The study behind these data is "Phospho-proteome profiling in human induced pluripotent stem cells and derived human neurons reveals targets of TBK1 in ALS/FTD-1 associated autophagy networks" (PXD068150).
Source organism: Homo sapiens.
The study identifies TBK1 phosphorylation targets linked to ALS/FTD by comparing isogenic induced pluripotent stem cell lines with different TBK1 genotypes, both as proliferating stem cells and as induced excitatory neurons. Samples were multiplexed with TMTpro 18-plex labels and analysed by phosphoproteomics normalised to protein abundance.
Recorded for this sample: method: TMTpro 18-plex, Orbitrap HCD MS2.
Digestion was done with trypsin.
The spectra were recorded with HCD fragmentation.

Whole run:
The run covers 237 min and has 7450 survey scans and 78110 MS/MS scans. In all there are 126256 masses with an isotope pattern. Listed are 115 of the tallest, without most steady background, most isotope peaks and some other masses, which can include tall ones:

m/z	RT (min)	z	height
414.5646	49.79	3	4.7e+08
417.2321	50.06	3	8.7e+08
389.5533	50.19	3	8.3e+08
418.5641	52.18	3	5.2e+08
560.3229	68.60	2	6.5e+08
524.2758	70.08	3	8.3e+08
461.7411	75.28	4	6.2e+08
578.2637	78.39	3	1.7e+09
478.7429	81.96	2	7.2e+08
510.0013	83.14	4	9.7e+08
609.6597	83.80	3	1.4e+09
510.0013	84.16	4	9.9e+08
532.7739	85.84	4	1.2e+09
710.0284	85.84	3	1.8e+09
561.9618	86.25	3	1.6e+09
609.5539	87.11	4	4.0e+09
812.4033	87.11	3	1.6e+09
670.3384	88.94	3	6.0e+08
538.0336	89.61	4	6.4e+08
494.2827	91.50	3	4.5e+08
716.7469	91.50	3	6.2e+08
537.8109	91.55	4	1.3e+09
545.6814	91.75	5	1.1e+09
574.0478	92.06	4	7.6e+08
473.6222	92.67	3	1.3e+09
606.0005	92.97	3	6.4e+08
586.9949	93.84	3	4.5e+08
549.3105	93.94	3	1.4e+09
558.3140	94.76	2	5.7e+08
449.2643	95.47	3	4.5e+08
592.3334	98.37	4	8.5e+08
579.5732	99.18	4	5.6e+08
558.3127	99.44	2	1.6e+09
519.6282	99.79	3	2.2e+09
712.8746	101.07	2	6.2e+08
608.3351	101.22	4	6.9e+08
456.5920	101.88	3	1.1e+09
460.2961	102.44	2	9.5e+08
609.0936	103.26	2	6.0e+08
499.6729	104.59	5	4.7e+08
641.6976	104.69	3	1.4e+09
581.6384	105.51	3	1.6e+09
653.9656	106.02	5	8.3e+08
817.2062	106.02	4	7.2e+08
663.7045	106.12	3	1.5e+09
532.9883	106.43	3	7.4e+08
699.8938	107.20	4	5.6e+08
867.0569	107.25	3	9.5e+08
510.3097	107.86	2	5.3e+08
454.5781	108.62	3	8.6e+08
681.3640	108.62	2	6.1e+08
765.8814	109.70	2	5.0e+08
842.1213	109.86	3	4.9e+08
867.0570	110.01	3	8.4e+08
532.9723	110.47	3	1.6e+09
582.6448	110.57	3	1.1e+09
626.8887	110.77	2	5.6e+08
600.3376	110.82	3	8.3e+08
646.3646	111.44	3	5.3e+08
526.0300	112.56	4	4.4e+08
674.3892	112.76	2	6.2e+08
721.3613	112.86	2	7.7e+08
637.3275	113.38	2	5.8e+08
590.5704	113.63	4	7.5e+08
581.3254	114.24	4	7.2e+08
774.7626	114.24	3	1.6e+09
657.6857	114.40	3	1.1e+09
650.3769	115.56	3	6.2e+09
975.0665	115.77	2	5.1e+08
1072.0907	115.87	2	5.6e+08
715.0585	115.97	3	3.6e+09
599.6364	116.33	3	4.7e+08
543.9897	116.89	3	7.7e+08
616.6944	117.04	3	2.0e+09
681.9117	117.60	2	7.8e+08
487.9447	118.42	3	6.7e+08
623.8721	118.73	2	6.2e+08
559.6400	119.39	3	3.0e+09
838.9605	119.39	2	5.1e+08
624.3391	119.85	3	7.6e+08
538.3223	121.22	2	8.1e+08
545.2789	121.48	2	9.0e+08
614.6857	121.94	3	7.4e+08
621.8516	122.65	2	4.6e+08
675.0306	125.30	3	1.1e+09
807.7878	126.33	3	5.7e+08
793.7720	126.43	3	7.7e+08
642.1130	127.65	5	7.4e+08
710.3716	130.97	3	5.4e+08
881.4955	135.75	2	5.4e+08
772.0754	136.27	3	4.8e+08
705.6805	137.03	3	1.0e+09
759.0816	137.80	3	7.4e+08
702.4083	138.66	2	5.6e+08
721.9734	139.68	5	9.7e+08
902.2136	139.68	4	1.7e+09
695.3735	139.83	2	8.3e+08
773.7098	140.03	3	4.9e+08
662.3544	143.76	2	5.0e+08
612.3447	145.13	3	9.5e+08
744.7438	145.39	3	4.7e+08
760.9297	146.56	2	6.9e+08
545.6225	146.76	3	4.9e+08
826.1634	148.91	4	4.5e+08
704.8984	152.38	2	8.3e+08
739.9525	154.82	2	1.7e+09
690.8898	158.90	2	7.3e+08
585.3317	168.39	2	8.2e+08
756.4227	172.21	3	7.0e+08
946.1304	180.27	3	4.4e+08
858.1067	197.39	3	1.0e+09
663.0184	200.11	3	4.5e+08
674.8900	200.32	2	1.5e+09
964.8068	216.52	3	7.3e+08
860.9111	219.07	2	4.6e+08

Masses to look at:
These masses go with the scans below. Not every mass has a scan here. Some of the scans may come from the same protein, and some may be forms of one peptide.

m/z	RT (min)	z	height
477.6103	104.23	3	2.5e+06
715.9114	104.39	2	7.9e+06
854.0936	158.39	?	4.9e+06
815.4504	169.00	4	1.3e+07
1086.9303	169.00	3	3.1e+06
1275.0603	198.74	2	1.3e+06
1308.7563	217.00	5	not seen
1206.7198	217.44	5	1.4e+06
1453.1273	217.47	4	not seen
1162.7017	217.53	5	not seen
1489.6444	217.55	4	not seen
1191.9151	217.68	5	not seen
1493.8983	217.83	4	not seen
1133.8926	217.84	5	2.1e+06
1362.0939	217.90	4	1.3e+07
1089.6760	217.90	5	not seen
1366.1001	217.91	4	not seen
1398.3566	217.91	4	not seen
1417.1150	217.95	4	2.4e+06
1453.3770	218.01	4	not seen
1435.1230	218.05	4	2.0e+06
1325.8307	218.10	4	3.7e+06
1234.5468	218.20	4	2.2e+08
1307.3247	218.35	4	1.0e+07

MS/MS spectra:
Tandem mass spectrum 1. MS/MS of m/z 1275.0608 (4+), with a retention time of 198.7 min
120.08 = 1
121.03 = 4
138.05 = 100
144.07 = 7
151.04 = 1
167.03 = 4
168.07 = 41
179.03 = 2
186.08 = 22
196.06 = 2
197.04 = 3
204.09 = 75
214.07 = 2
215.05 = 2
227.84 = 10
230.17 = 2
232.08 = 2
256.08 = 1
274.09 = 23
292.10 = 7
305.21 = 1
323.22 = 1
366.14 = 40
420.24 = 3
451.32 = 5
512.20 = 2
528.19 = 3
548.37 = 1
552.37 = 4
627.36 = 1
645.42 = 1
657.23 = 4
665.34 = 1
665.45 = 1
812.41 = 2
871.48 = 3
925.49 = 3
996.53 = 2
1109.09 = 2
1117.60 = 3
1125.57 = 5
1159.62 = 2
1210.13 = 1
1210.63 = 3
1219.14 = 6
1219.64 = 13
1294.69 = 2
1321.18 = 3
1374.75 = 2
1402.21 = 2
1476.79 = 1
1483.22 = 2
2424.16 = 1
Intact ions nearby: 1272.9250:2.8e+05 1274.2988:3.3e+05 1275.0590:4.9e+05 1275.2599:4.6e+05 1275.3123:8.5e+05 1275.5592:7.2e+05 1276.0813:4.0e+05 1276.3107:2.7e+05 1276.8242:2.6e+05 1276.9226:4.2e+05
Proposed peptide: unidentified

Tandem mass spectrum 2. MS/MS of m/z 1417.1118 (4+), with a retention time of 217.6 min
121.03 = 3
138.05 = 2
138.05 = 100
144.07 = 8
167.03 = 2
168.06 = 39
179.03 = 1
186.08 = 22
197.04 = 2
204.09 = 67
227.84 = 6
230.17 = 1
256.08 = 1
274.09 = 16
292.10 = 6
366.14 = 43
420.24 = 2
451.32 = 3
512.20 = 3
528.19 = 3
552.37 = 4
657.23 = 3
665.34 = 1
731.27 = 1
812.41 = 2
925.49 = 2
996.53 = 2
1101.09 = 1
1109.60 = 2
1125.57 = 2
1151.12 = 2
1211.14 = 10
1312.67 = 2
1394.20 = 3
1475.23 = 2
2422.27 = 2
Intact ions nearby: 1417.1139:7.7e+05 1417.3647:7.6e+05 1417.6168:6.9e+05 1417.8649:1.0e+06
Proposed peptide: (tmtpro)-DASSFLAEWQNITK(tmtpro) plus an N-glycan near 3447 Da; its composition is open - 0.90
Source protein: Amino acid transporter heavy chain SLC3A2 (SLC3A2, P08195)
Marked peaks: 138.05 [HexNAc fragment], 144.07 [HexNAc fragment], 168.06 [HexNAc-2H2O], 186.08 [HexNAc-H2O], 204.09 [HexNAc], 274.09 [NeuAc-H2O], 292.10 [NeuAc], 366.14 [HexHexNAc], 420.24 [b1+], 451.32 [y1+], 512.20 [HexHexNAcFuc], 528.19 [Hex2HexNAc], 552.37 [y2+], 657.23 [HexHexNAcNeuAc], 665.34 [b4+], 812.41 [b5+], 925.49 [b6+], 996.53 [b7+], 1109.60 [Y0++], 1125.57 [b8+], 1211.14 [Y1++], 1312.67 [Y2++]

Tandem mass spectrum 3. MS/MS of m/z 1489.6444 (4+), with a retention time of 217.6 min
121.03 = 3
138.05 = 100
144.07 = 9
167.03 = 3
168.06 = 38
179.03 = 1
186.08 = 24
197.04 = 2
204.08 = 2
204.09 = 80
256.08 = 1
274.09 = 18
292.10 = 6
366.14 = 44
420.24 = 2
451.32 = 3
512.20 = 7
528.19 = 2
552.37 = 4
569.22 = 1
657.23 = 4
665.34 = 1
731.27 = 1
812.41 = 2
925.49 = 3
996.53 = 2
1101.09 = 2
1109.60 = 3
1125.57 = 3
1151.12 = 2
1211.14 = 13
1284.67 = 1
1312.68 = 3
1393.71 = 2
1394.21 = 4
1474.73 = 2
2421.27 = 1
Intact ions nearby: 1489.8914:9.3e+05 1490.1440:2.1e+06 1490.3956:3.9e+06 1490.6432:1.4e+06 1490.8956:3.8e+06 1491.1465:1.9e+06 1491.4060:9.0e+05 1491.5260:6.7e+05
Proposed peptide: (tmtpro)-DASSFLAEWQNITK(tmtpro) with an N-glycan of about 3737 Da, composition not settled - 0.90
Source protein: Amino acid transporter heavy chain SLC3A2 (SLC3A2, P08195)
Marked peaks: 138.05 [HexNAc fragment], 144.07 [HexNAc fragment], 168.06 [HexNAc-2H2O], 186.08 [HexNAc-H2O], 204.09 [HexNAc], 274.09 [NeuAc-H2O], 292.10 [NeuAc], 366.14 [HexHexNAc], 420.24 [b1+], 451.32 [y1+], 512.20 [HexHexNAcFuc], 528.19 [Hex2HexNAc], 552.37 [y2+], 657.23 [HexHexNAcNeuAc], 665.34 [b4+], 812.41 [b5+], 925.49 [b6+], 996.53 [b7+], 1109.60 [Y0++], 1125.57 [b8+], 1211.14 [Y1++], 1312.68 [Y2++], 1393.71 [Y3++], 1394.21 [Y3++ iso1], 1474.73 [Y4++], 2421.27 [Y1+]

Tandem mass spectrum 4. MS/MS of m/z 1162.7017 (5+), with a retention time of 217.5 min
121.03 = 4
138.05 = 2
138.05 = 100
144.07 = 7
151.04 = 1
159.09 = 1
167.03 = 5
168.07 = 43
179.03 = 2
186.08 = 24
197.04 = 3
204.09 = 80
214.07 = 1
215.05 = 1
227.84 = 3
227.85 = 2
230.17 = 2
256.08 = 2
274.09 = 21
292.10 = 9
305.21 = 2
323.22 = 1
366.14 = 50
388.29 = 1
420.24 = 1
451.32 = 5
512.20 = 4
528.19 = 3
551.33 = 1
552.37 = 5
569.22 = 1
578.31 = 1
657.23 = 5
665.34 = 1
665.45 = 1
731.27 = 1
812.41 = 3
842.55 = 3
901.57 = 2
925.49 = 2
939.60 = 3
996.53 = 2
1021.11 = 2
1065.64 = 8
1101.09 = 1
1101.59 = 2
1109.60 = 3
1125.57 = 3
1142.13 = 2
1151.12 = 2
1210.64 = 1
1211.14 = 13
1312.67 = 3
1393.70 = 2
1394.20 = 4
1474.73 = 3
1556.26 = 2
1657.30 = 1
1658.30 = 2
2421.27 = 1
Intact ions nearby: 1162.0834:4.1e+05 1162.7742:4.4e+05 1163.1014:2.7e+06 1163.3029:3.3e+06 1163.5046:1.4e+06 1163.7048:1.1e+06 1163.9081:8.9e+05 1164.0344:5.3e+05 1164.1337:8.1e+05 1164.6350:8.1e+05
Proposed peptide: (tmtpro)-DASSFLAEWQNITK(tmtpro) with an N-glycan of about 3591 Da, composition not settled - 0.90
Source protein: Amino acid transporter heavy chain SLC3A2 (SLC3A2, P08195)
Marked peaks: 138.05 [HexNAc fragment], 144.07 [HexNAc fragment], 159.09 [imm W], 168.07 [HexNAc-2H2O], 186.08 [HexNAc-H2O], 204.09 [HexNAc], 274.09 [NeuAc-H2O], 292.10 [NeuAc], 305.21 [intact tag], 366.14 [HexHexNAc], 420.24 [b1+], 451.32 [y1+], 528.19 [Hex2HexNAc], 552.37 [y2+], 578.31 [b3+], 657.23 [HexHexNAcNeuAc], 665.34 [b4+], 665.45 [y3+], 812.41 [b5+], 925.49 [b6+], 996.53 [b7+], 1109.60 [Y0++], 1125.57 [b8+], 1211.14 [Y1++], 1312.67 [Y2++], 1393.70 [Y3++], 1394.20 [Y3++ iso1], 1474.73 [Y4++], 2421.27 [Y1+]

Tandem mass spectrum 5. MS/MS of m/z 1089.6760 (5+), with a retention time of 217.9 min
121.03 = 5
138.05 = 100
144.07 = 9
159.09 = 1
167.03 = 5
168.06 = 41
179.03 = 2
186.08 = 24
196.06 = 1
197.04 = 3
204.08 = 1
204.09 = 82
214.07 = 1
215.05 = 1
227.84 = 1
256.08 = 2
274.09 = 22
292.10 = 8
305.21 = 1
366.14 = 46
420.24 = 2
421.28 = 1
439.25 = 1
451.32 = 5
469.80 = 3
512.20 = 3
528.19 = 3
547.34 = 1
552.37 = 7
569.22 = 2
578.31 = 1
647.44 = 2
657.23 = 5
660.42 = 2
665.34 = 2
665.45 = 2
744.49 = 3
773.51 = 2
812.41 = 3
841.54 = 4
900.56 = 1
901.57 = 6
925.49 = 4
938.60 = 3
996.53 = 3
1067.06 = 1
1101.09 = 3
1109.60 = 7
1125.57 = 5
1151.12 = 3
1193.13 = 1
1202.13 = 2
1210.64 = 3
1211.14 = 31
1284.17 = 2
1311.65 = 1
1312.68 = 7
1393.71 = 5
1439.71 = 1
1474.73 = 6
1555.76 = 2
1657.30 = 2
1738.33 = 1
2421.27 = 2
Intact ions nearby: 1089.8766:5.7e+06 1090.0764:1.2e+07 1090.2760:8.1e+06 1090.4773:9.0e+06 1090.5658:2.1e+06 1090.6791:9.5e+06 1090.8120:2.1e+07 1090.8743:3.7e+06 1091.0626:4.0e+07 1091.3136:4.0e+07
Proposed peptide: (tmtpro)-DASSFLAEWQNITK(tmtpro) carrying about 3226 Da of N-glycan of unsettled composition - 0.90
Source protein: Amino acid transporter heavy chain SLC3A2 (SLC3A2, P08195)
Marked peaks: 138.05 [HexNAc fragment], 144.07 [HexNAc fragment], 159.09 [imm W], 168.06 [HexNAc-2H2O], 186.08 [HexNAc-H2O], 204.09 [HexNAc], 274.09 [NeuAc-H2O], 292.10 [NeuAc], 305.21 [intact tag], 366.14 [HexHexNAc], 420.24 [b1+], 451.32 [y1+], 528.19 [Hex2HexNAc], 552.37 [y2+], 578.31 [b3+], 647.44 [y3-H2O+], 657.23 [HexHexNAcNeuAc], 665.34 [b4+], 665.45 [y3+], 812.41 [b5+], 925.49 [b6+], 996.53 [b7+], 1109.60 [Y0++], 1125.57 [b8+], 1211.14 [Y1++], 1311.65 [b9+], 1312.68 [Y2++], 1393.71 [Y3++], 1439.71 [b10+], 1474.73 [Y4++], 1555.76 [Y5++], 2421.27 [Y1+]

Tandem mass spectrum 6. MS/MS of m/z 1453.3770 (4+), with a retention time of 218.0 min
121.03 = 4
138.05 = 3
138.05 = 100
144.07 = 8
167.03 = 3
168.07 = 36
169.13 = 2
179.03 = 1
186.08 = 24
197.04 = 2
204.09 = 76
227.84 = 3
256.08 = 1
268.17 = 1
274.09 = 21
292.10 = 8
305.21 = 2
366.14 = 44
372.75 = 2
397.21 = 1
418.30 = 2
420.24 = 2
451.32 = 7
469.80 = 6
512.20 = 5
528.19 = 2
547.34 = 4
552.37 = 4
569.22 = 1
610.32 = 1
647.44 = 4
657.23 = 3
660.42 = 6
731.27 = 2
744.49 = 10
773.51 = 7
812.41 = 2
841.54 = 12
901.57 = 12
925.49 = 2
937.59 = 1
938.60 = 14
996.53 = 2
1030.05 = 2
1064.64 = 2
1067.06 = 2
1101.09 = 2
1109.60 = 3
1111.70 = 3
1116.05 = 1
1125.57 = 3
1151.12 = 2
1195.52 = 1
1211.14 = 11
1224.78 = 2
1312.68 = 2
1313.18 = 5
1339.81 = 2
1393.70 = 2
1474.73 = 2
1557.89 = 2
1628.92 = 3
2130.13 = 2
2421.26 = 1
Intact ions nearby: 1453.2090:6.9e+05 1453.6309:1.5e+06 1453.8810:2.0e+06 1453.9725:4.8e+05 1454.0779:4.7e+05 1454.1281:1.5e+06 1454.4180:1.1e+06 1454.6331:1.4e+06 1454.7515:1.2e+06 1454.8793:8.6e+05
Proposed peptide: (tmtpro)-DASSFLAEWQNITK(tmtpro) with an N-glycan of about 3592 Da, composition not settled - 0.90
Source protein: Amino acid transporter heavy chain SLC3A2 (SLC3A2, P08195)
Marked peaks: 138.05 [HexNAc fragment], 144.07 [HexNAc fragment], 168.07 [HexNAc-2H2O], 186.08 [HexNAc-H2O], 204.09 [HexNAc], 274.09 [NeuAc-H2O], 292.10 [NeuAc], 305.21 [intact tag], 366.14 [HexHexNAc], 420.24 [b1+], 451.32 [y1+], 512.20 [HexHexNAcFuc], 528.19 [Hex2HexNAc], 552.37 [y2+], 647.44 [y3-H2O+], 657.23 [HexHexNAcNeuAc], 812.41 [b5+], 925.49 [b6+], 996.53 [b7+], 1109.60 [Y0++], 1125.57 [b8+], 1211.14 [Y1++], 1312.68 [Y2++], 1313.18 [Y2++ iso1], 1393.70 [Y3++], 1474.73 [Y4++], 2421.26 [Y1+]

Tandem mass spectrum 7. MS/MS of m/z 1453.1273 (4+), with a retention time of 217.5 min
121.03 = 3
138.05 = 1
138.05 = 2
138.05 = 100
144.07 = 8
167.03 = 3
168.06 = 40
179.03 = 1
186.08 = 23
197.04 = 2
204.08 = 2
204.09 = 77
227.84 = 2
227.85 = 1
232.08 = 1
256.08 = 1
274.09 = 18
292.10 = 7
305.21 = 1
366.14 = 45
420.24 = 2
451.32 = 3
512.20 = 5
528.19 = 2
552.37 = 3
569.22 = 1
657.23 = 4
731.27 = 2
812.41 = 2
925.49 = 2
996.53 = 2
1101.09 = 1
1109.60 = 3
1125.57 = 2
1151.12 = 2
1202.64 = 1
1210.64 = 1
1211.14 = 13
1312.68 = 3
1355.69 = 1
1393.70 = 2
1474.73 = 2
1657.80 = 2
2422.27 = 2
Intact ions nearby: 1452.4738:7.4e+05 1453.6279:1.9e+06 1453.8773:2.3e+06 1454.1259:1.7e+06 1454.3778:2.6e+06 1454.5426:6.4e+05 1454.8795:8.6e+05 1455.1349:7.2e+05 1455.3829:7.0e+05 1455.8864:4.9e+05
Proposed peptide: (tmtpro)-DASSFLAEWQNITK(tmtpro) with an N-glycan of about 3591 Da, composition not settled - 0.90
Source protein: Amino acid transporter heavy chain SLC3A2 (SLC3A2, P08195)
Marked peaks: 138.05 [HexNAc fragment], 144.07 [HexNAc fragment], 168.06 [HexNAc-2H2O], 186.08 [HexNAc-H2O], 204.09 [HexNAc], 274.09 [NeuAc-H2O], 292.10 [NeuAc], 305.21 [intact tag], 366.14 [HexHexNAc], 420.24 [b1+], 451.32 [y1+], 528.19 [Hex2HexNAc], 552.37 [y2+], 657.23 [HexHexNAcNeuAc], 812.41 [b5+], 925.49 [b6+], 996.53 [b7+], 1109.60 [Y0++], 1125.57 [b8+], 1211.14 [Y1++], 1312.68 [Y2++], 1393.70 [Y3++], 1474.73 [Y4++]

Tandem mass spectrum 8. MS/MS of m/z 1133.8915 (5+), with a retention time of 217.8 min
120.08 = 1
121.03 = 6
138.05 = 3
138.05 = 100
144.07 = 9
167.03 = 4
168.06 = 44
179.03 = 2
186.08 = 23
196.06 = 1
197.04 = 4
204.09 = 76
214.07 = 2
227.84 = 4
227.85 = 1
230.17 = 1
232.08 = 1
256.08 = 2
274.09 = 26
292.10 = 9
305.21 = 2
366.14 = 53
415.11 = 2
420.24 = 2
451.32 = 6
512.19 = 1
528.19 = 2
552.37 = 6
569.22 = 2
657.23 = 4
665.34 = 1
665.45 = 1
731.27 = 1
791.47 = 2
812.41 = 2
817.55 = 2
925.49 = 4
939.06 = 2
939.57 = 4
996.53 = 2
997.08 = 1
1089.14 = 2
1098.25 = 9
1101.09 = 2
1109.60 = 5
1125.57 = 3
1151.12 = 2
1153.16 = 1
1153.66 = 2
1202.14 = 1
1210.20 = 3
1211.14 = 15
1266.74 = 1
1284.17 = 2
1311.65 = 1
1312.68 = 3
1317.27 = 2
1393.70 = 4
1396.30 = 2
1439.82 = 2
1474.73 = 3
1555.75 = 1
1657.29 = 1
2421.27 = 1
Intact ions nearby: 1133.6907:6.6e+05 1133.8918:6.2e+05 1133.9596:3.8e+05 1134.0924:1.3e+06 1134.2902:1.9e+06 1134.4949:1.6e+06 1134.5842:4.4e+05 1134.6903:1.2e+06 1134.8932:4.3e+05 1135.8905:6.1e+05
Proposed peptide: (tmtpro)-DASSFLAEWQNITK(tmtpro) with an N-glycan of about 3447 Da, composition not settled - 0.90
Source protein: Amino acid transporter heavy chain SLC3A2 (SLC3A2, P08195)
Marked peaks: 120.08 [imm F], 138.05 [HexNAc fragment], 144.07 [HexNAc fragment], 168.06 [HexNAc-2H2O], 186.08 [HexNAc-H2O], 204.09 [HexNAc], 274.09 [NeuAc-H2O], 292.10 [NeuAc], 305.21 [intact tag], 366.14 [HexHexNAc], 420.24 [b1+], 451.32 [y1+], 512.19 [HexHexNAcFuc], 528.19 [Hex2HexNAc], 552.37 [y2+], 657.23 [HexHexNAcNeuAc], 665.34 [b4+], 665.45 [y3+], 812.41 [b5+], 925.49 [b6+], 996.53 [b7+], 1109.60 [Y0++], 1125.57 [b8+], 1211.14 [Y1++], 1284.17 [Y1+Fuc++], 1311.65 [b9+], 1312.68 [Y2++], 1393.70 [Y3++], 1474.73 [Y4++], 1555.75 [Y5++], 2421.27 [Y1+]

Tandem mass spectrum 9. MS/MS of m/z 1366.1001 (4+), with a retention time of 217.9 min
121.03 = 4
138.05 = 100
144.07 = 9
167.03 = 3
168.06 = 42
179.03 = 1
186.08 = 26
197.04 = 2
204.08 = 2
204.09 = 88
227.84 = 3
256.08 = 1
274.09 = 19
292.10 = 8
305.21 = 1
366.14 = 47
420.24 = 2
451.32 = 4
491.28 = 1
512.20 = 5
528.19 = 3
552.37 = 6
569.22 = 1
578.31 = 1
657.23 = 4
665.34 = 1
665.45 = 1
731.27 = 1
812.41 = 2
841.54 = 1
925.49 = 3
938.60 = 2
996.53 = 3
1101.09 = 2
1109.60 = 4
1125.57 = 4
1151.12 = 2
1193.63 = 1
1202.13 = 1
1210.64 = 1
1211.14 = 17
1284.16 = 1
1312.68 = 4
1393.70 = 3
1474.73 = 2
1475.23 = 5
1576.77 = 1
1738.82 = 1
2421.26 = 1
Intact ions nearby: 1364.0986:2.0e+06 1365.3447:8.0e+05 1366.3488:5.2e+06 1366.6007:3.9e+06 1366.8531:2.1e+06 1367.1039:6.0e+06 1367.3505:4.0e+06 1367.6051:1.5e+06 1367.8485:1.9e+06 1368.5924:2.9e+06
Proposed peptide: (tmtpro)-DASSFLAEWQN(HexNAc6Hex8Fuc1NeuAc2)ITK(tmtpro) - 0.90
Source protein: Amino acid transporter heavy chain SLC3A2 (SLC3A2, P08195)
Marked peaks: 138.05 [HexNAc fragment], 144.07 [HexNAc fragment], 168.06 [HexNAc-2H2O], 186.08 [HexNAc-H2O], 204.09 [HexNAc], 274.09 [NeuAc-H2O], 292.10 [NeuAc], 305.21 [intact tag], 366.14 [HexHexNAc], 420.24 [b1+], 451.32 [y1+], 491.28 [b2+], 512.20 [HexHexNAcFuc], 528.19 [Hex2HexNAc], 552.37 [y2+], 578.31 [b3+], 657.23 [HexHexNAcNeuAc], 665.34 [b4+], 665.45 [y3+], 812.41 [b5+], 925.49 [b6+], 996.53 [b7+], 1109.60 [Y0++], 1125.57 [b8+], 1211.14 [Y1++], 1284.16 [Y1+Fuc++], 1312.68 [Y2++], 1393.70 [Y3++], 1474.73 [Y4++], 1475.23 [Y4++ iso1], 2421.26 [Y1+]

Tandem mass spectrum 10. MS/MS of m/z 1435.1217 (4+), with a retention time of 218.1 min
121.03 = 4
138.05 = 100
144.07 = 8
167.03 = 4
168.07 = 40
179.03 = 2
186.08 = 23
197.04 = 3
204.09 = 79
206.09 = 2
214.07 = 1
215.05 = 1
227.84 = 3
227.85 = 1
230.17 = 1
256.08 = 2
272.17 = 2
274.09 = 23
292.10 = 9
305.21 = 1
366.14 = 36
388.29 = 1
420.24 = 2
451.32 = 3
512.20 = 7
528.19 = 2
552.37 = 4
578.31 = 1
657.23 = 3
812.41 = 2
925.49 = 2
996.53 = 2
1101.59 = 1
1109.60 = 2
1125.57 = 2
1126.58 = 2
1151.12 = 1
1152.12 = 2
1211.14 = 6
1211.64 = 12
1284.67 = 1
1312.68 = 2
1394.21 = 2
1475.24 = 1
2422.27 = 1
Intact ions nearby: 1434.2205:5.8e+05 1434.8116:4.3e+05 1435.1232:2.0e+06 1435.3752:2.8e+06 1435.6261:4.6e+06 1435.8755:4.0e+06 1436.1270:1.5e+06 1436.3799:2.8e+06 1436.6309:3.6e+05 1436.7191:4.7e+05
Proposed peptide: (tmtpro)-DASSFLAEWQNITK(tmtpro) carrying about 3518 Da of N-glycan of unsettled composition, taking the precursor as the M+1 isotope peak - 0.90
Source protein: Amino acid transporter heavy chain SLC3A2 (SLC3A2, P08195)
Marked peaks: 138.05 [HexNAc fragment], 144.07 [HexNAc fragment], 168.07 [HexNAc-2H2O], 186.08 [HexNAc-H2O], 204.09 [HexNAc], 274.09 [NeuAc-H2O], 292.10 [NeuAc], 305.21 [intact tag], 366.14 [HexHexNAc], 420.24 [b1+], 451.32 [y1+], 512.20 [HexHexNAcFuc], 528.19 [Hex2HexNAc], 552.37 [y2+], 578.31 [b3+], 657.23 [HexHexNAcNeuAc], 812.41 [b5+], 925.49 [b6+], 996.53 [b7+], 1109.60 [Y0++], 1125.57 [b8+], 1126.58 [b8+ iso1], 1211.14 [Y1++], 1211.64 [Y1++ iso1], 1312.68 [Y2++]

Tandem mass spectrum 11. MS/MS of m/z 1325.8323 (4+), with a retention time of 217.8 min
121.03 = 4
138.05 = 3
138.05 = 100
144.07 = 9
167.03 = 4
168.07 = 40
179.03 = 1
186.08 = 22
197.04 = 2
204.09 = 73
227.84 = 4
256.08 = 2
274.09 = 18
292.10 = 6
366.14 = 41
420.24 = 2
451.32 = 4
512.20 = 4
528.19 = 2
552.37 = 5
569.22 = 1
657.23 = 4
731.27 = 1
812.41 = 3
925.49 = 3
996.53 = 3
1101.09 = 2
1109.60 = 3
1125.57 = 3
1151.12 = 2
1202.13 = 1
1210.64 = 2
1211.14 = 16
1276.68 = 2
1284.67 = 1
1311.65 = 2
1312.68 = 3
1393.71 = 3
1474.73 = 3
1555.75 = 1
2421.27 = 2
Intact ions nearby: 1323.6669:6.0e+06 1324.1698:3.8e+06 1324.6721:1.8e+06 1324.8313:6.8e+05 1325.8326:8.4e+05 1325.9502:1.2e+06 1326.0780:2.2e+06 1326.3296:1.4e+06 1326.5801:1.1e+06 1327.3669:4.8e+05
Proposed peptide: (tmtpro)-DASSFLAEWQN(HexNAc6Hex7Fuc1NeuAc2)ITK(tmtpro) as its M+1 isotope - 0.90
Source protein: Amino acid transporter heavy chain SLC3A2 (SLC3A2, P08195)
Marked peaks: 138.05 [HexNAc fragment], 144.07 [HexNAc fragment], 168.07 [HexNAc-2H2O], 186.08 [HexNAc-H2O], 204.09 [HexNAc], 274.09 [NeuAc-H2O], 292.10 [NeuAc], 366.14 [HexHexNAc], 420.24 [b1+], 451.32 [y1+], 512.20 [HexHexNAcFuc], 528.19 [Hex2HexNAc], 552.37 [y2+], 657.23 [HexHexNAcNeuAc], 812.41 [b5+], 925.49 [b6+], 996.53 [b7+], 1109.60 [Y0++], 1125.57 [b8+], 1211.14 [Y1++], 1276.68 [y8-NH3+], 1311.65 [b9+], 1312.68 [Y2++], 1393.71 [Y3++], 1474.73 [Y4++], 1555.75 [Y5++], 2421.27 [Y1+]

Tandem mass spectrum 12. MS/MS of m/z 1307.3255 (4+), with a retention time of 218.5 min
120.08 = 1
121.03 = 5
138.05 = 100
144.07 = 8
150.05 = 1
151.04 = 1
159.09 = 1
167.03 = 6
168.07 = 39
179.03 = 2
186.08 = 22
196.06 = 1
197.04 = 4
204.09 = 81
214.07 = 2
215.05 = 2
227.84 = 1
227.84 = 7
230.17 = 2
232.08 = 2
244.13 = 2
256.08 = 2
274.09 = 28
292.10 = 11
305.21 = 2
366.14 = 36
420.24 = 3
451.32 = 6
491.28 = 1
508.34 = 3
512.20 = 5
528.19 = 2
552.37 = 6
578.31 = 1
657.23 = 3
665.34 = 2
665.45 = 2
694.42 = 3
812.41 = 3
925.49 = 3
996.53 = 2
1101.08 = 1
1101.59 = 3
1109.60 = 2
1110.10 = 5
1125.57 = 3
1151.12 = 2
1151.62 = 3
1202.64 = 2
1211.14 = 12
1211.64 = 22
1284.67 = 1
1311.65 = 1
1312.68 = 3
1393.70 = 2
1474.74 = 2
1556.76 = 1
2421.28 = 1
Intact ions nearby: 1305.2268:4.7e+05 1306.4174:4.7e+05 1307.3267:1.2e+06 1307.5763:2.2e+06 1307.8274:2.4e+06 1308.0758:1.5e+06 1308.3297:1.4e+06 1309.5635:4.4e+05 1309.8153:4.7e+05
Proposed peptide: (tmtpro)-DASSFLAEWQN(HexNAc5Hex6Fuc1NeuAc3)ITK(tmtpro) as its M+1 isotope - 0.90
Source protein: Amino acid transporter heavy chain SLC3A2 (SLC3A2, P08195)
Marked peaks: 120.08 [imm F], 138.05 [HexNAc fragment], 144.07 [HexNAc fragment], 159.09 [imm W], 168.07 [HexNAc-2H2O], 186.08 [HexNAc-H2O], 204.09 [HexNAc], 274.09 [NeuAc-H2O], 292.10 [NeuAc], 305.21 [intact tag], 366.14 [HexHexNAc], 420.24 [b1+], 451.32 [y1+], 491.28 [b2+], 512.20 [HexHexNAcFuc], 528.19 [Hex2HexNAc], 552.37 [y2+], 578.31 [b3+], 657.23 [HexHexNAcNeuAc], 665.34 [b4+], 665.45 [y3+], 812.41 [b5+], 925.49 [b6+], 996.53 [b7+], 1109.60 [Y0++], 1110.10 [Y0++ iso1], 1125.57 [b8+], 1211.14 [Y1++], 1211.64 [Y1++ iso1], 1311.65 [b9+], 1312.68 [Y2++], 1393.70 [Y3++], 1474.74 [Y4++], 2421.28 [Y1+]

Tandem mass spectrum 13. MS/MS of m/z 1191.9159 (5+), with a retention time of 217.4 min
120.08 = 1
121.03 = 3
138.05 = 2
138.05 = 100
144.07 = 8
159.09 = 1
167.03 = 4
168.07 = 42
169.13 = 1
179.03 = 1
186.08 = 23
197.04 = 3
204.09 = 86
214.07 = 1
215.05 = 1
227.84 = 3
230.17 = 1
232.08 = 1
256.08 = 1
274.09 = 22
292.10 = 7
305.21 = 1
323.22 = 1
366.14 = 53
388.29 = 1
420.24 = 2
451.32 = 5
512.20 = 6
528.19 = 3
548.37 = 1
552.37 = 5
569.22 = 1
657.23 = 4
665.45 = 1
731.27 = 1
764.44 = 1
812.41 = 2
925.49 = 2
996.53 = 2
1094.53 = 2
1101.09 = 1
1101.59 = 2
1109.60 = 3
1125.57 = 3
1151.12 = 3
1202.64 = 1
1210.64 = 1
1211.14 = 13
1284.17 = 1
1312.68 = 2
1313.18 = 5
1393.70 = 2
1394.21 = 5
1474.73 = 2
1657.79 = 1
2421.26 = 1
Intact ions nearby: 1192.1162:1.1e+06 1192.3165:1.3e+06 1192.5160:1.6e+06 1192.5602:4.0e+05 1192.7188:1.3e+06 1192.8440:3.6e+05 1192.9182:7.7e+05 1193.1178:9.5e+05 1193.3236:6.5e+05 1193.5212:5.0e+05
Proposed peptide: (tmtpro)-DASSFLAEWQNITK(tmtpro), glycosylated (about 3737 Da of glycan, composition uncertain) - 0.90
Source protein: Amino acid transporter heavy chain SLC3A2 (SLC3A2, P08195)
Marked peaks: 120.08 [imm F], 138.05 [HexNAc fragment], 144.07 [HexNAc fragment], 159.09 [imm W], 168.07 [HexNAc-2H2O], 186.08 [HexNAc-H2O], 204.09 [HexNAc], 274.09 [NeuAc-H2O], 292.10 [NeuAc], 305.21 [intact tag], 366.14 [HexHexNAc], 420.24 [b1+], 451.32 [y1+], 512.20 [HexHexNAcFuc], 528.19 [Hex2HexNAc], 552.37 [y2+], 657.23 [HexHexNAcNeuAc], 665.45 [y3+], 812.41 [b5+], 925.49 [b6+], 996.53 [b7+], 1109.60 [Y0++], 1125.57 [b8+], 1211.14 [Y1++], 1284.17 [Y1+Fuc++], 1312.68 [Y2++], 1313.18 [Y2++ iso1], 1393.70 [Y3++], 1394.21 [Y3++ iso1], 1474.73 [Y4++], 2421.26 [Y1+]

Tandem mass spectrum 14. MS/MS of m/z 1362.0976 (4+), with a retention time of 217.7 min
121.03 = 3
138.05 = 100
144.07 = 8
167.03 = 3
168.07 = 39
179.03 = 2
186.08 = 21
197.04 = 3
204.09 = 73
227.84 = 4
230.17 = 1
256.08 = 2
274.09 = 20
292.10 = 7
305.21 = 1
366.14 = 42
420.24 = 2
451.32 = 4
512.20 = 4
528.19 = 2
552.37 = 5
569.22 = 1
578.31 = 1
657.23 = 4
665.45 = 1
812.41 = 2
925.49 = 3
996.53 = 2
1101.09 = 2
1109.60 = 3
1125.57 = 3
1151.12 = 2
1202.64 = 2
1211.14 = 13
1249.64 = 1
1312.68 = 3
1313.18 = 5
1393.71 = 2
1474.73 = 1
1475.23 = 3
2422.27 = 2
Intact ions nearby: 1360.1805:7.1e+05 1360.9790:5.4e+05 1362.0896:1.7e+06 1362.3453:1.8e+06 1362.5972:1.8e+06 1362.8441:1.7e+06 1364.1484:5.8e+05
Proposed peptide: (tmtpro)-DASSFLAEWQNITK(tmtpro), glycosylated (about 3227 Da of glycan, composition uncertain) - 0.90
Source protein: Amino acid transporter heavy chain SLC3A2 (SLC3A2, P08195)
Marked peaks: 138.05 [HexNAc fragment], 144.07 [HexNAc fragment], 168.07 [HexNAc-2H2O], 186.08 [HexNAc-H2O], 204.09 [HexNAc], 274.09 [NeuAc-H2O], 292.10 [NeuAc], 305.21 [intact tag], 366.14 [HexHexNAc], 420.24 [b1+], 451.32 [y1+], 512.20 [HexHexNAcFuc], 528.19 [Hex2HexNAc], 552.37 [y2+], 578.31 [b3+], 657.23 [HexHexNAcNeuAc], 665.45 [y3+], 812.41 [b5+], 925.49 [b6+], 996.53 [b7+], 1109.60 [Y0++], 1125.57 [b8+], 1211.14 [Y1++], 1312.68 [Y2++], 1313.18 [Y2++ iso1], 1393.71 [Y3++], 1474.73 [Y4++], 1475.23 [Y4++ iso1]

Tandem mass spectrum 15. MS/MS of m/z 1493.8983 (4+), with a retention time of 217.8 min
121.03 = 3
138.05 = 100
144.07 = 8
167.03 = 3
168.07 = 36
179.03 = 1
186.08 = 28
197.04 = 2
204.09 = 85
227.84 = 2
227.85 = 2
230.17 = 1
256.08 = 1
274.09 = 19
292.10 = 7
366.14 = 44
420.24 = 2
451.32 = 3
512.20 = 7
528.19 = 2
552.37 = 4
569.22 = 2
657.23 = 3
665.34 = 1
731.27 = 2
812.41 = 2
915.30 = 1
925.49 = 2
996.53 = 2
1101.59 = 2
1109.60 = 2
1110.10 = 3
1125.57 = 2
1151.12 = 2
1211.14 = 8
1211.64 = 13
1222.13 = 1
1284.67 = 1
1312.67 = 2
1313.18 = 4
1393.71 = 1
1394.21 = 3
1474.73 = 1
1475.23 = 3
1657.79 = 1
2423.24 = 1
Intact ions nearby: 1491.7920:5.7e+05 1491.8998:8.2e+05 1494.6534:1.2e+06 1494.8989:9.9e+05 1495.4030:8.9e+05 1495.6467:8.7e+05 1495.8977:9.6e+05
Proposed peptide: (tmtpro)-DASSFLAEWQNITK(tmtpro) with an N-glycan of about 3754 Da, composition not settled - 0.90
Source protein: Amino acid transporter heavy chain SLC3A2 (SLC3A2, P08195)
Marked peaks: 138.05 [HexNAc fragment], 144.07 [HexNAc fragment], 168.07 [HexNAc-2H2O], 186.08 [HexNAc-H2O], 204.09 [HexNAc], 274.09 [NeuAc-H2O], 292.10 [NeuAc], 366.14 [HexHexNAc], 420.24 [b1+], 451.32 [y1+], 512.20 [HexHexNAcFuc], 528.19 [Hex2HexNAc], 552.37 [y2+], 657.23 [HexHexNAcNeuAc], 665.34 [b4+], 812.41 [b5+], 925.49 [b6+], 996.53 [b7+], 1109.60 [Y0++], 1110.10 [Y0++ iso1], 1125.57 [b8+], 1211.14 [Y1++], 1211.64 [Y1++ iso1], 1312.67 [Y2++], 1313.18 [Y2++ iso1], 1393.71 [Y3++], 1394.21 [Y3++ iso1], 1474.73 [Y4++], 1475.23 [Y4++ iso1]

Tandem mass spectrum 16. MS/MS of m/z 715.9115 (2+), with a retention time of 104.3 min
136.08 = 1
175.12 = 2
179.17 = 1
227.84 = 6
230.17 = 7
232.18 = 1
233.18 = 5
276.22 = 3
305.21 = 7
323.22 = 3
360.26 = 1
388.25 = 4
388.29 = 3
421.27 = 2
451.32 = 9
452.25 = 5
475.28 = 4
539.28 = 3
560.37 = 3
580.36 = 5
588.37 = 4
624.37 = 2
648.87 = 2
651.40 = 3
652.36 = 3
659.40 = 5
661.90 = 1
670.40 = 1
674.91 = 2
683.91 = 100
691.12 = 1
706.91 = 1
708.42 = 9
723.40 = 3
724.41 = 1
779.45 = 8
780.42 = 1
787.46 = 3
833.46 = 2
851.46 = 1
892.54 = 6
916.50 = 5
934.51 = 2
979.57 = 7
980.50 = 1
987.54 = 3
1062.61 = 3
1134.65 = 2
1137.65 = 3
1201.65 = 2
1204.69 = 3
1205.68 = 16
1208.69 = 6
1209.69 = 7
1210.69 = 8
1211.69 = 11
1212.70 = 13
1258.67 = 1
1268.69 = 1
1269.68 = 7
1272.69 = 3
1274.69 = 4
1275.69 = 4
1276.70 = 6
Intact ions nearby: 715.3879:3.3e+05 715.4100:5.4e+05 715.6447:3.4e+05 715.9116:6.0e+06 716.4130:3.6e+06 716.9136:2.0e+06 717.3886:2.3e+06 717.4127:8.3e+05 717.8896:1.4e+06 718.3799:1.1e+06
Proposed peptide: (tmtpro)-M(ox)SLAGAEK(tmtpro) - 0.99
Source protein: Amino acid transporter heavy chain SLC3A2 (SLC3A2, P08195)
Marked peaks: 305.21 [intact tag], 451.32 [y1+], 452.25 [b1+], 475.28 [b2-CH4SO+], 539.28 [b2+], 580.36 [y2+], 588.37 [b3-CH4SO+], 624.37 [a3+], 651.40 [y3+], 652.36 [b3+], 659.40 [b4-CH4SO+], 683.91 [prec-CH4SO++], 706.91 [prec-H2O++], 708.42 [y4+], 723.40 [b4+], 779.45 [y5+], 780.42 [b5+], 787.46 [b6-CH4SO+], 851.46 [b6+], 892.54 [y6+], 916.50 [b7-CH4SO+], 979.57 [y7+], 980.50 [b7+]

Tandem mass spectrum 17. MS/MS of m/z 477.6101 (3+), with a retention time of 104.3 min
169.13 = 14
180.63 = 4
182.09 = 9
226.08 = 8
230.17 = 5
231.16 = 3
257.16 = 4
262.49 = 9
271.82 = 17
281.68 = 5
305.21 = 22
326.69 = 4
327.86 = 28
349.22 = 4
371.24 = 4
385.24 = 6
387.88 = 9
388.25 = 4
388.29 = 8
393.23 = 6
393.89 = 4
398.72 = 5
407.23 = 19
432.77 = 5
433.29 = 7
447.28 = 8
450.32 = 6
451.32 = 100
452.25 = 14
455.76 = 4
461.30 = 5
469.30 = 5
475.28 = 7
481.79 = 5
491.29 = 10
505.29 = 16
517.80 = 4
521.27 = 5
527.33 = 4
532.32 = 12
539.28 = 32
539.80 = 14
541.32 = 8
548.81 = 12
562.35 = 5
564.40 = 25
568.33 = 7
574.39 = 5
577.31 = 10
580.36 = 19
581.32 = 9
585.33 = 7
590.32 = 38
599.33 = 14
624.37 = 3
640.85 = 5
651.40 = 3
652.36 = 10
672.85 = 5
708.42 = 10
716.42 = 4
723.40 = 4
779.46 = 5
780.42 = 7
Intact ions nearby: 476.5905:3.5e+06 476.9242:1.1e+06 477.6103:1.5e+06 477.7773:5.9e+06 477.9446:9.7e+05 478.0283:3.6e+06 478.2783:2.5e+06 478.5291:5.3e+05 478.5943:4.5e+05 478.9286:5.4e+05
Same neutral mass as scan 16, in a different charge state and at about the same time. Shared peaks include that scan's b3+, b4+, b5+, y1+, y2+, y3+, y4+ and y5+.
Proposed peptide: (tmtpro)-M(ox)SLAGAEK(tmtpro) - 0.99
Source protein: Amino acid transporter heavy chain SLC3A2 (SLC3A2, P08195)
Marked peaks: 281.68 [y2-H2O++], 305.21 [intact tag], 451.32 [y1+], 452.25 [b1+], 475.28 [b2-CH4SO+], 521.27 [b2-H2O+], 539.28 [b2+], 562.35 [y2-H2O+], 580.36 [y2+], 624.37 [a3+], 651.40 [y3+], 652.36 [b3+], 708.42 [y4+], 716.42 [b5-CH4SO+], 723.40 [b4+], 779.46 [y5+], 780.42 [b5+]

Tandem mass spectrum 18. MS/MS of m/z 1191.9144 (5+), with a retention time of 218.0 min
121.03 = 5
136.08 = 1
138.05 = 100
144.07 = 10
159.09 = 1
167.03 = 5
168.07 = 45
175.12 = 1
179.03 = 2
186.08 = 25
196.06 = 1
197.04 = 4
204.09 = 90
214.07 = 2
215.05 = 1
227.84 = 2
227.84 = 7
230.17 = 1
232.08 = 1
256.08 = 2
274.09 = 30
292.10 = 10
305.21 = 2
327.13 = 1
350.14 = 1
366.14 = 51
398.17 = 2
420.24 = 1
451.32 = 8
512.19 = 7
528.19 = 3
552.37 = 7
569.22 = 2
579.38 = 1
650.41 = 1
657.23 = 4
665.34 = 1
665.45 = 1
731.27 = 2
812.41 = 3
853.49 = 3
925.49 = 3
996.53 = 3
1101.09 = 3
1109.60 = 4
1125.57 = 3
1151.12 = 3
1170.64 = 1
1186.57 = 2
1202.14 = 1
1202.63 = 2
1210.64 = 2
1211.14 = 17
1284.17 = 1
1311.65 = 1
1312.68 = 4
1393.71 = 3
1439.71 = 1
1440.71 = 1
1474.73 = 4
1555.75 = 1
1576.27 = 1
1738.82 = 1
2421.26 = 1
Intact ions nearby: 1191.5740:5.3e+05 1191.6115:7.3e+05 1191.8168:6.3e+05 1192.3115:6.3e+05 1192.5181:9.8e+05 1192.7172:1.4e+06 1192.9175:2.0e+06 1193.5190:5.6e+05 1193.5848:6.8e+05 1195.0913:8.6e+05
Proposed peptide: (tmtpro)-DASSFLAEWQNITK(tmtpro), glycosylated (about 3737 Da of glycan, composition uncertain) - 0.90
Source protein: Amino acid transporter heavy chain SLC3A2 (SLC3A2, P08195)
Marked peaks: 138.05 [HexNAc fragment], 144.07 [HexNAc fragment], 159.09 [imm W], 168.07 [HexNAc-2H2O], 186.08 [HexNAc-H2O], 204.09 [HexNAc], 274.09 [NeuAc-H2O], 292.10 [NeuAc], 305.21 [intact tag], 366.14 [HexHexNAc], 420.24 [b1+], 451.32 [y1+], 512.19 [HexHexNAcFuc], 528.19 [Hex2HexNAc], 552.37 [y2+], 657.23 [HexHexNAcNeuAc], 665.34 [b4+], 665.45 [y3+], 812.41 [b5+], 925.49 [b6+], 996.53 [b7+], 1109.60 [Y0++], 1125.57 [b8+], 1211.14 [Y1++], 1284.17 [Y1+Fuc++], 1311.65 [b9+], 1312.68 [Y2++], 1393.71 [Y3++], 1439.71 [b10+], 1440.71 [b10+ iso1], 1474.73 [Y4++], 1555.75 [Y5++], 2421.26 [Y1+]

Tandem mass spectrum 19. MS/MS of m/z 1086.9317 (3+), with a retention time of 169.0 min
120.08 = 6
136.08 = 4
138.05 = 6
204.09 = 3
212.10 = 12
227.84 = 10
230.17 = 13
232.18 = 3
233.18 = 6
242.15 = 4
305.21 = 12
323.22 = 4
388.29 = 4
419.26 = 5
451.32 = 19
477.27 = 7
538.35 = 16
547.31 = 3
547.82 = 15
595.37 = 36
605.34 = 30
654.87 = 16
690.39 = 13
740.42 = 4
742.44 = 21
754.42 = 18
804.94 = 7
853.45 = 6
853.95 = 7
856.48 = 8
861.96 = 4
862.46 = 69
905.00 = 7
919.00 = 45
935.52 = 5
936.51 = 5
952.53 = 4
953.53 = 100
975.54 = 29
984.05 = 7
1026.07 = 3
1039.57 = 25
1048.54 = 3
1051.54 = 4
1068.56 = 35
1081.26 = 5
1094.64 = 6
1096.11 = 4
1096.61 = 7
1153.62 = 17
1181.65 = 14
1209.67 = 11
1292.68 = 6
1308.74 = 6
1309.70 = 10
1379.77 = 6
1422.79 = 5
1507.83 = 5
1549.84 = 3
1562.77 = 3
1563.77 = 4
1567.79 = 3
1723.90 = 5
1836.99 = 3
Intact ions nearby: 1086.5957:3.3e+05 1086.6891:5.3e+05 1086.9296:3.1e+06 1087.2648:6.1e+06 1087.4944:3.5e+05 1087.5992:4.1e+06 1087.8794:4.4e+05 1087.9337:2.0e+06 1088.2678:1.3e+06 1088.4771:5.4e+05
Proposed peptide: (tmtpro)-NQK(tmtpro)DDVAQTDLLQIDPNFGSK(tmtpro) - 0.99
Source protein: Amino acid transporter heavy chain SLC3A2 (SLC3A2, P08195)
Marked peaks: 120.08 [imm F], 212.10 [internal PN], 242.15 [internal LQ], 305.21 [intact tag], 419.26 [b1+], 451.32 [y1+], 477.27 [y6++], 538.35 [y2+], 547.31 [b2+], 547.82 [b4++], 595.37 [y3+], 605.34 [b5++], 654.87 [b6++], 690.39 [b7++], 742.44 [y4+], 754.42 [b8++], 804.94 [b9++], 853.45 [b10-H2O++], 853.95 [b10-NH3++], 856.48 [y5+], 862.46 [b10++], 919.00 [b11++], 935.52 [y6-H2O+], 936.51 [y6-NH3+], 953.53 [y6+], 975.54 [b12++], 1039.57 [b13++], 1051.54 [y7-NH3+], 1068.56 [y7+], 1081.26 [prec-NH3+++], 1094.64 [b4+], 1096.11 [b14++], 1096.61 [b14++ iso1], 1153.62 [b15++], 1181.65 [y8+], 1209.67 [b5+], 1292.68 [y9-NH3+], 1308.74 [b6+], 1309.70 [y9+], 1379.77 [b7+], 1422.79 [y10+], 1507.83 [b8+], 1723.90 [b10+], 1836.99 [b11+]

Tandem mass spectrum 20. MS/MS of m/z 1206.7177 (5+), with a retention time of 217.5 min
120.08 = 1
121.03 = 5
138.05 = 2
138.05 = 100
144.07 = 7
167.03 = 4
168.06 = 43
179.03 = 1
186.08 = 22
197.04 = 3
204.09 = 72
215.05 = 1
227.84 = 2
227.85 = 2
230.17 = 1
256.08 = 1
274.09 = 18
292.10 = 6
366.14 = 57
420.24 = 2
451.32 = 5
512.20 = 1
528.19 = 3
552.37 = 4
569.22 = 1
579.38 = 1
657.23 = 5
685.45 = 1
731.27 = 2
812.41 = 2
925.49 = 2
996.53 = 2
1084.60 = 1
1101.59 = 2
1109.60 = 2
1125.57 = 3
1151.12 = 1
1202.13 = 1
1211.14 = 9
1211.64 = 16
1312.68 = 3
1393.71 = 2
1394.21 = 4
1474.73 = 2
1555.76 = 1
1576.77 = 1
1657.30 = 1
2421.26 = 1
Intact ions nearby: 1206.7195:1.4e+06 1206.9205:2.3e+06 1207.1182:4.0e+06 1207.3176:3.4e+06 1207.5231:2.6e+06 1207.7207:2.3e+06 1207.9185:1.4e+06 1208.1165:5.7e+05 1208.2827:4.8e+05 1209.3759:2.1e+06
Proposed peptide: (tmtpro)-DASSFLAEWQNITK(tmtpro) with an N-glycan of about 3809 Da, composition not settled, taking the precursor as the M+2 isotope peak - 0.90
Source protein: Amino acid transporter heavy chain SLC3A2 (SLC3A2, P08195)
Marked peaks: 120.08 [imm F], 138.05 [HexNAc fragment], 144.07 [HexNAc fragment], 168.06 [HexNAc-2H2O], 186.08 [HexNAc-H2O], 204.09 [HexNAc], 274.09 [NeuAc-H2O], 292.10 [NeuAc], 366.14 [HexHexNAc], 420.24 [b1+], 451.32 [y1+], 512.20 [HexHexNAcFuc], 528.19 [Hex2HexNAc], 552.37 [y2+], 657.23 [HexHexNAcNeuAc], 812.41 [b5+], 925.49 [b6+], 996.53 [b7+], 1109.60 [Y0++], 1125.57 [b8+], 1211.14 [Y1++], 1211.64 [Y1++ iso1], 1312.68 [Y2++], 1393.71 [Y3++], 1394.21 [Y3++ iso1], 1474.73 [Y4++], 1555.76 [Y5++], 2421.26 [Y1+]

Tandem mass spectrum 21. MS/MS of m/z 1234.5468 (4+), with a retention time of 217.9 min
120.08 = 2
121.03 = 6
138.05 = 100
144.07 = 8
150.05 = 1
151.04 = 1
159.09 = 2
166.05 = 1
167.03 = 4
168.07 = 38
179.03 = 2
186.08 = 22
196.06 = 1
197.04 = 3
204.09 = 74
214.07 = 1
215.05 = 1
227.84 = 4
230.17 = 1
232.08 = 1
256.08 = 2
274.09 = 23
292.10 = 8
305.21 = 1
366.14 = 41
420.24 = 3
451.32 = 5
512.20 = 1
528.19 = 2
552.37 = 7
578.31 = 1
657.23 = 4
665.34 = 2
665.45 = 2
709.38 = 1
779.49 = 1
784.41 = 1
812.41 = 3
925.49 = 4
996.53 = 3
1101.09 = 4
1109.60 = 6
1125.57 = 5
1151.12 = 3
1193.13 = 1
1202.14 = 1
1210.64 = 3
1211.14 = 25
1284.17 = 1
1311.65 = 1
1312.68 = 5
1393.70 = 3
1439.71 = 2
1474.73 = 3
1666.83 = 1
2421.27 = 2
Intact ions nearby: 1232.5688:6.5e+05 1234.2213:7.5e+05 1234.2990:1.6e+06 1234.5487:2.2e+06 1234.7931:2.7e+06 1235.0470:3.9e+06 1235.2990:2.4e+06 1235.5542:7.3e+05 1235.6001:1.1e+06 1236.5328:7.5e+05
Proposed peptide: (tmtpro)-DASSFLAEWQN(HexNAc5Hex6Fuc1NeuAc2)ITK(tmtpro) as its M+1 isotope - 0.90
Source protein: Amino acid transporter heavy chain SLC3A2 (SLC3A2, P08195)
Marked peaks: 120.08 [imm F], 138.05 [HexNAc fragment], 144.07 [HexNAc fragment], 159.09 [imm W], 168.07 [HexNAc-2H2O], 186.08 [HexNAc-H2O], 204.09 [HexNAc], 274.09 [NeuAc-H2O], 292.10 [NeuAc], 305.21 [intact tag], 366.14 [HexHexNAc], 420.24 [b1+], 451.32 [y1+], 512.20 [HexHexNAcFuc], 528.19 [Hex2HexNAc], 552.37 [y2+], 578.31 [b3+], 657.23 [HexHexNAcNeuAc], 665.34 [b4+], 665.45 [y3+], 779.49 [y4+], 784.41 [a5+], 812.41 [b5+], 925.49 [b6+], 996.53 [b7+], 1109.60 [Y0++], 1125.57 [b8+], 1211.14 [Y1++], 1284.17 [Y1+Fuc++], 1311.65 [b9+], 1312.68 [Y2++], 1393.70 [Y3++], 1439.71 [b10+], 1474.73 [Y4++], 1666.83 [b12+], 2421.27 [Y1+]

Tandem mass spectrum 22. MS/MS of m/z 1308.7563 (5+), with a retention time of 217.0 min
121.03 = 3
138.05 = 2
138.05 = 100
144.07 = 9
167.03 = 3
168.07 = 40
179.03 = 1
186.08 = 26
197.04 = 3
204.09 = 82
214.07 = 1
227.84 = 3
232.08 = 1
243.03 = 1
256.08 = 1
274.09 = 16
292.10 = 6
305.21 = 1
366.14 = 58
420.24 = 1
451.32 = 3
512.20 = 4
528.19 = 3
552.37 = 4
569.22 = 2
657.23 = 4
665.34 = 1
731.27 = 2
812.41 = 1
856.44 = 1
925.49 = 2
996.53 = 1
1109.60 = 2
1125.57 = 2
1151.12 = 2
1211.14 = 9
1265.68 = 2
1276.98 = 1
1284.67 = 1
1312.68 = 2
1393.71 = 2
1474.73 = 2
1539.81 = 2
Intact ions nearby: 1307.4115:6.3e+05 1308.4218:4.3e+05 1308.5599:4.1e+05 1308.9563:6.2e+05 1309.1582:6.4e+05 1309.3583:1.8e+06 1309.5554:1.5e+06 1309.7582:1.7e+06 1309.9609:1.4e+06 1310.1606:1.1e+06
Proposed peptide: (tmtpro)-DASSFLAEWQNITK(tmtpro) with an N-glycan of about 4321 Da, composition not settled, taking the precursor as the M+1 isotope peak - 0.90
Source protein: Amino acid transporter heavy chain SLC3A2 (SLC3A2, P08195)
Marked peaks: 138.05 [HexNAc fragment], 144.07 [HexNAc fragment], 168.07 [HexNAc-2H2O], 186.08 [HexNAc-H2O], 204.09 [HexNAc], 274.09 [NeuAc-H2O], 292.10 [NeuAc], 305.21 [intact tag], 366.14 [HexHexNAc], 420.24 [b1+], 451.32 [y1+], 512.20 [HexHexNAcFuc], 528.19 [Hex2HexNAc], 552.37 [y2+], 657.23 [HexHexNAcNeuAc], 665.34 [b4+], 812.41 [b5+], 856.44 [Y1+Fuc+++], 925.49 [b6+], 996.53 [b7+], 1109.60 [Y0++], 1125.57 [b8+], 1211.14 [Y1++], 1312.68 [Y2++], 1393.71 [Y3++], 1474.73 [Y4++]

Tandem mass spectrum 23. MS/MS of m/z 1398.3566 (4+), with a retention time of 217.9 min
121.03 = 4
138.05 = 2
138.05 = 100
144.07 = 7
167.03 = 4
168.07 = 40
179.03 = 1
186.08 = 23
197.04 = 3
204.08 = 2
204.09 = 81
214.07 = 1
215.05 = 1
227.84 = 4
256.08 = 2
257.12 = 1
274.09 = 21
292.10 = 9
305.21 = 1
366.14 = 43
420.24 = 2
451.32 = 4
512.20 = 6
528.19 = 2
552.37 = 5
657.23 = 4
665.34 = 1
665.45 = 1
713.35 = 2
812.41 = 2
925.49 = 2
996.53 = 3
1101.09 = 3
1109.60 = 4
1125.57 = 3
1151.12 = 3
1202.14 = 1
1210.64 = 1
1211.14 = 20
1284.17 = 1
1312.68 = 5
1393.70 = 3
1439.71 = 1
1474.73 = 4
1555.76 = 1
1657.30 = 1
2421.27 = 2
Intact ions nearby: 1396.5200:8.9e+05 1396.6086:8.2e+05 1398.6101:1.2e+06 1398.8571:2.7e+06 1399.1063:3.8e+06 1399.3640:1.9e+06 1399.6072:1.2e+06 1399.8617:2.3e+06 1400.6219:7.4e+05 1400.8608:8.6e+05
Proposed peptide: (tmtpro)-DASSFLAEWQN(HexNAc6Hex7Fuc1NeuAc3)ITK(tmtpro) - 0.90
Source protein: Amino acid transporter heavy chain SLC3A2 (SLC3A2, P08195)
Marked peaks: 138.05 [HexNAc fragment], 144.07 [HexNAc fragment], 168.07 [HexNAc-2H2O], 186.08 [HexNAc-H2O], 204.09 [HexNAc], 274.09 [NeuAc-H2O], 292.10 [NeuAc], 305.21 [intact tag], 366.14 [HexHexNAc], 420.24 [b1+], 451.32 [y1+], 512.20 [HexHexNAcFuc], 528.19 [Hex2HexNAc], 552.37 [y2+], 657.23 [HexHexNAcNeuAc], 665.34 [b4+], 665.45 [y3+], 812.41 [b5+], 925.49 [b6+], 996.53 [b7+], 1109.60 [Y0++], 1125.57 [b8+], 1211.14 [Y1++], 1284.17 [Y1+Fuc++], 1312.68 [Y2++], 1393.70 [Y3++], 1439.71 [b10+], 1474.73 [Y4++], 1555.76 [Y5++], 2421.27 [Y1+]

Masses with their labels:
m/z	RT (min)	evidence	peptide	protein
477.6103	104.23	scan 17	(tmtpro)-M(ox)SLAGAEK(tmtpro)	SLC3A2
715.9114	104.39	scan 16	(tmtpro)-M(ox)SLAGAEK(tmtpro)	SLC3A2
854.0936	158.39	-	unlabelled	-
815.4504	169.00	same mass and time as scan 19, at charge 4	(tmtpro)-NQK(tmtpro)DDVAQTDLLQIDPNFGSK(tmtpro)	SLC3A2
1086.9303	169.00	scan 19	(tmtpro)-NQK(tmtpro)DDVAQTDLLQIDPNFGSK(tmtpro)	SLC3A2
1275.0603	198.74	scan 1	unlabelled	-
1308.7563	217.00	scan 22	(tmtpro)-DASSFLAEWQNITK(tmtpro) carrying about 4321 Da of N-glycan of unsettled composition, taking the precursor as the M+1 isotope peak	SLC3A2
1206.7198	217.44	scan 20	(tmtpro)-DASSFLAEWQNITK(tmtpro), glycosylated (about 3809 Da of glycan, composition uncertain), taking the precursor as the M+2 isotope peak	SLC3A2
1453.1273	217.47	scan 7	(tmtpro)-DASSFLAEWQNITK(tmtpro) with an N-glycan of about 3591 Da, composition not settled	SLC3A2
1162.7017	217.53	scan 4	(tmtpro)-DASSFLAEWQNITK(tmtpro) plus an N-glycan near 3591 Da; its composition is open	SLC3A2
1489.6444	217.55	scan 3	(tmtpro)-DASSFLAEWQNITK(tmtpro) plus an N-glycan near 3737 Da; its composition is open	SLC3A2
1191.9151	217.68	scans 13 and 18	(tmtpro)-DASSFLAEWQNITK(tmtpro) plus an N-glycan near 3737 Da; its composition is open	SLC3A2
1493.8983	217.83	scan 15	(tmtpro)-DASSFLAEWQNITK(tmtpro) carrying about 3754 Da of N-glycan of unsettled composition	SLC3A2
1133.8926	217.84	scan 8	(tmtpro)-DASSFLAEWQNITK(tmtpro), glycosylated (about 3447 Da of glycan, composition uncertain)	SLC3A2
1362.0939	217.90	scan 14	(tmtpro)-DASSFLAEWQNITK(tmtpro) plus an N-glycan near 3227 Da; its composition is open	SLC3A2
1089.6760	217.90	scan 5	(tmtpro)-DASSFLAEWQNITK(tmtpro) plus an N-glycan near 3226 Da; its composition is open	SLC3A2
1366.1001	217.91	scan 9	(tmtpro)-DASSFLAEWQN(HexNAc6Hex8Fuc1NeuAc2)ITK(tmtpro)	SLC3A2
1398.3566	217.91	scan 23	(tmtpro)-DASSFLAEWQN(HexNAc6Hex7Fuc1NeuAc3)ITK(tmtpro)	SLC3A2
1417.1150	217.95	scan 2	(tmtpro)-DASSFLAEWQNITK(tmtpro) carrying about 3447 Da of N-glycan of unsettled composition	SLC3A2
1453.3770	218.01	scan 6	(tmtpro)-DASSFLAEWQNITK(tmtpro) plus an N-glycan near 3592 Da; its composition is open	SLC3A2
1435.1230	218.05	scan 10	(tmtpro)-DASSFLAEWQNITK(tmtpro), glycosylated (about 3518 Da of glycan, composition uncertain), taking the precursor as the M+1 isotope peak	SLC3A2
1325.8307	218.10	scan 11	(tmtpro)-DASSFLAEWQN(HexNAc6Hex7Fuc1NeuAc2)ITK(tmtpro) as its M+1 isotope	SLC3A2
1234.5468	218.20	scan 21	(tmtpro)-DASSFLAEWQN(HexNAc5Hex6Fuc1NeuAc2)ITK(tmtpro) as its M+1 isotope	SLC3A2
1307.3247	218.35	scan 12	(tmtpro)-DASSFLAEWQN(HexNAc5Hex6Fuc1NeuAc3)ITK(tmtpro) as its M+1 isotope	SLC3A2

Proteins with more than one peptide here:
- Scans 2, 3, 4, 5, 6, 7, 8, 9, 10, 11, 12, 13, 14, 15, 16, 17, 18, 19, 20, 21, 22 and 23: 3 peptides of Amino acid transporter heavy chain SLC3A2 (SLC3A2, P08195). These scans cover residues 133-140, 267-287 and 355-368 of its 630 residues.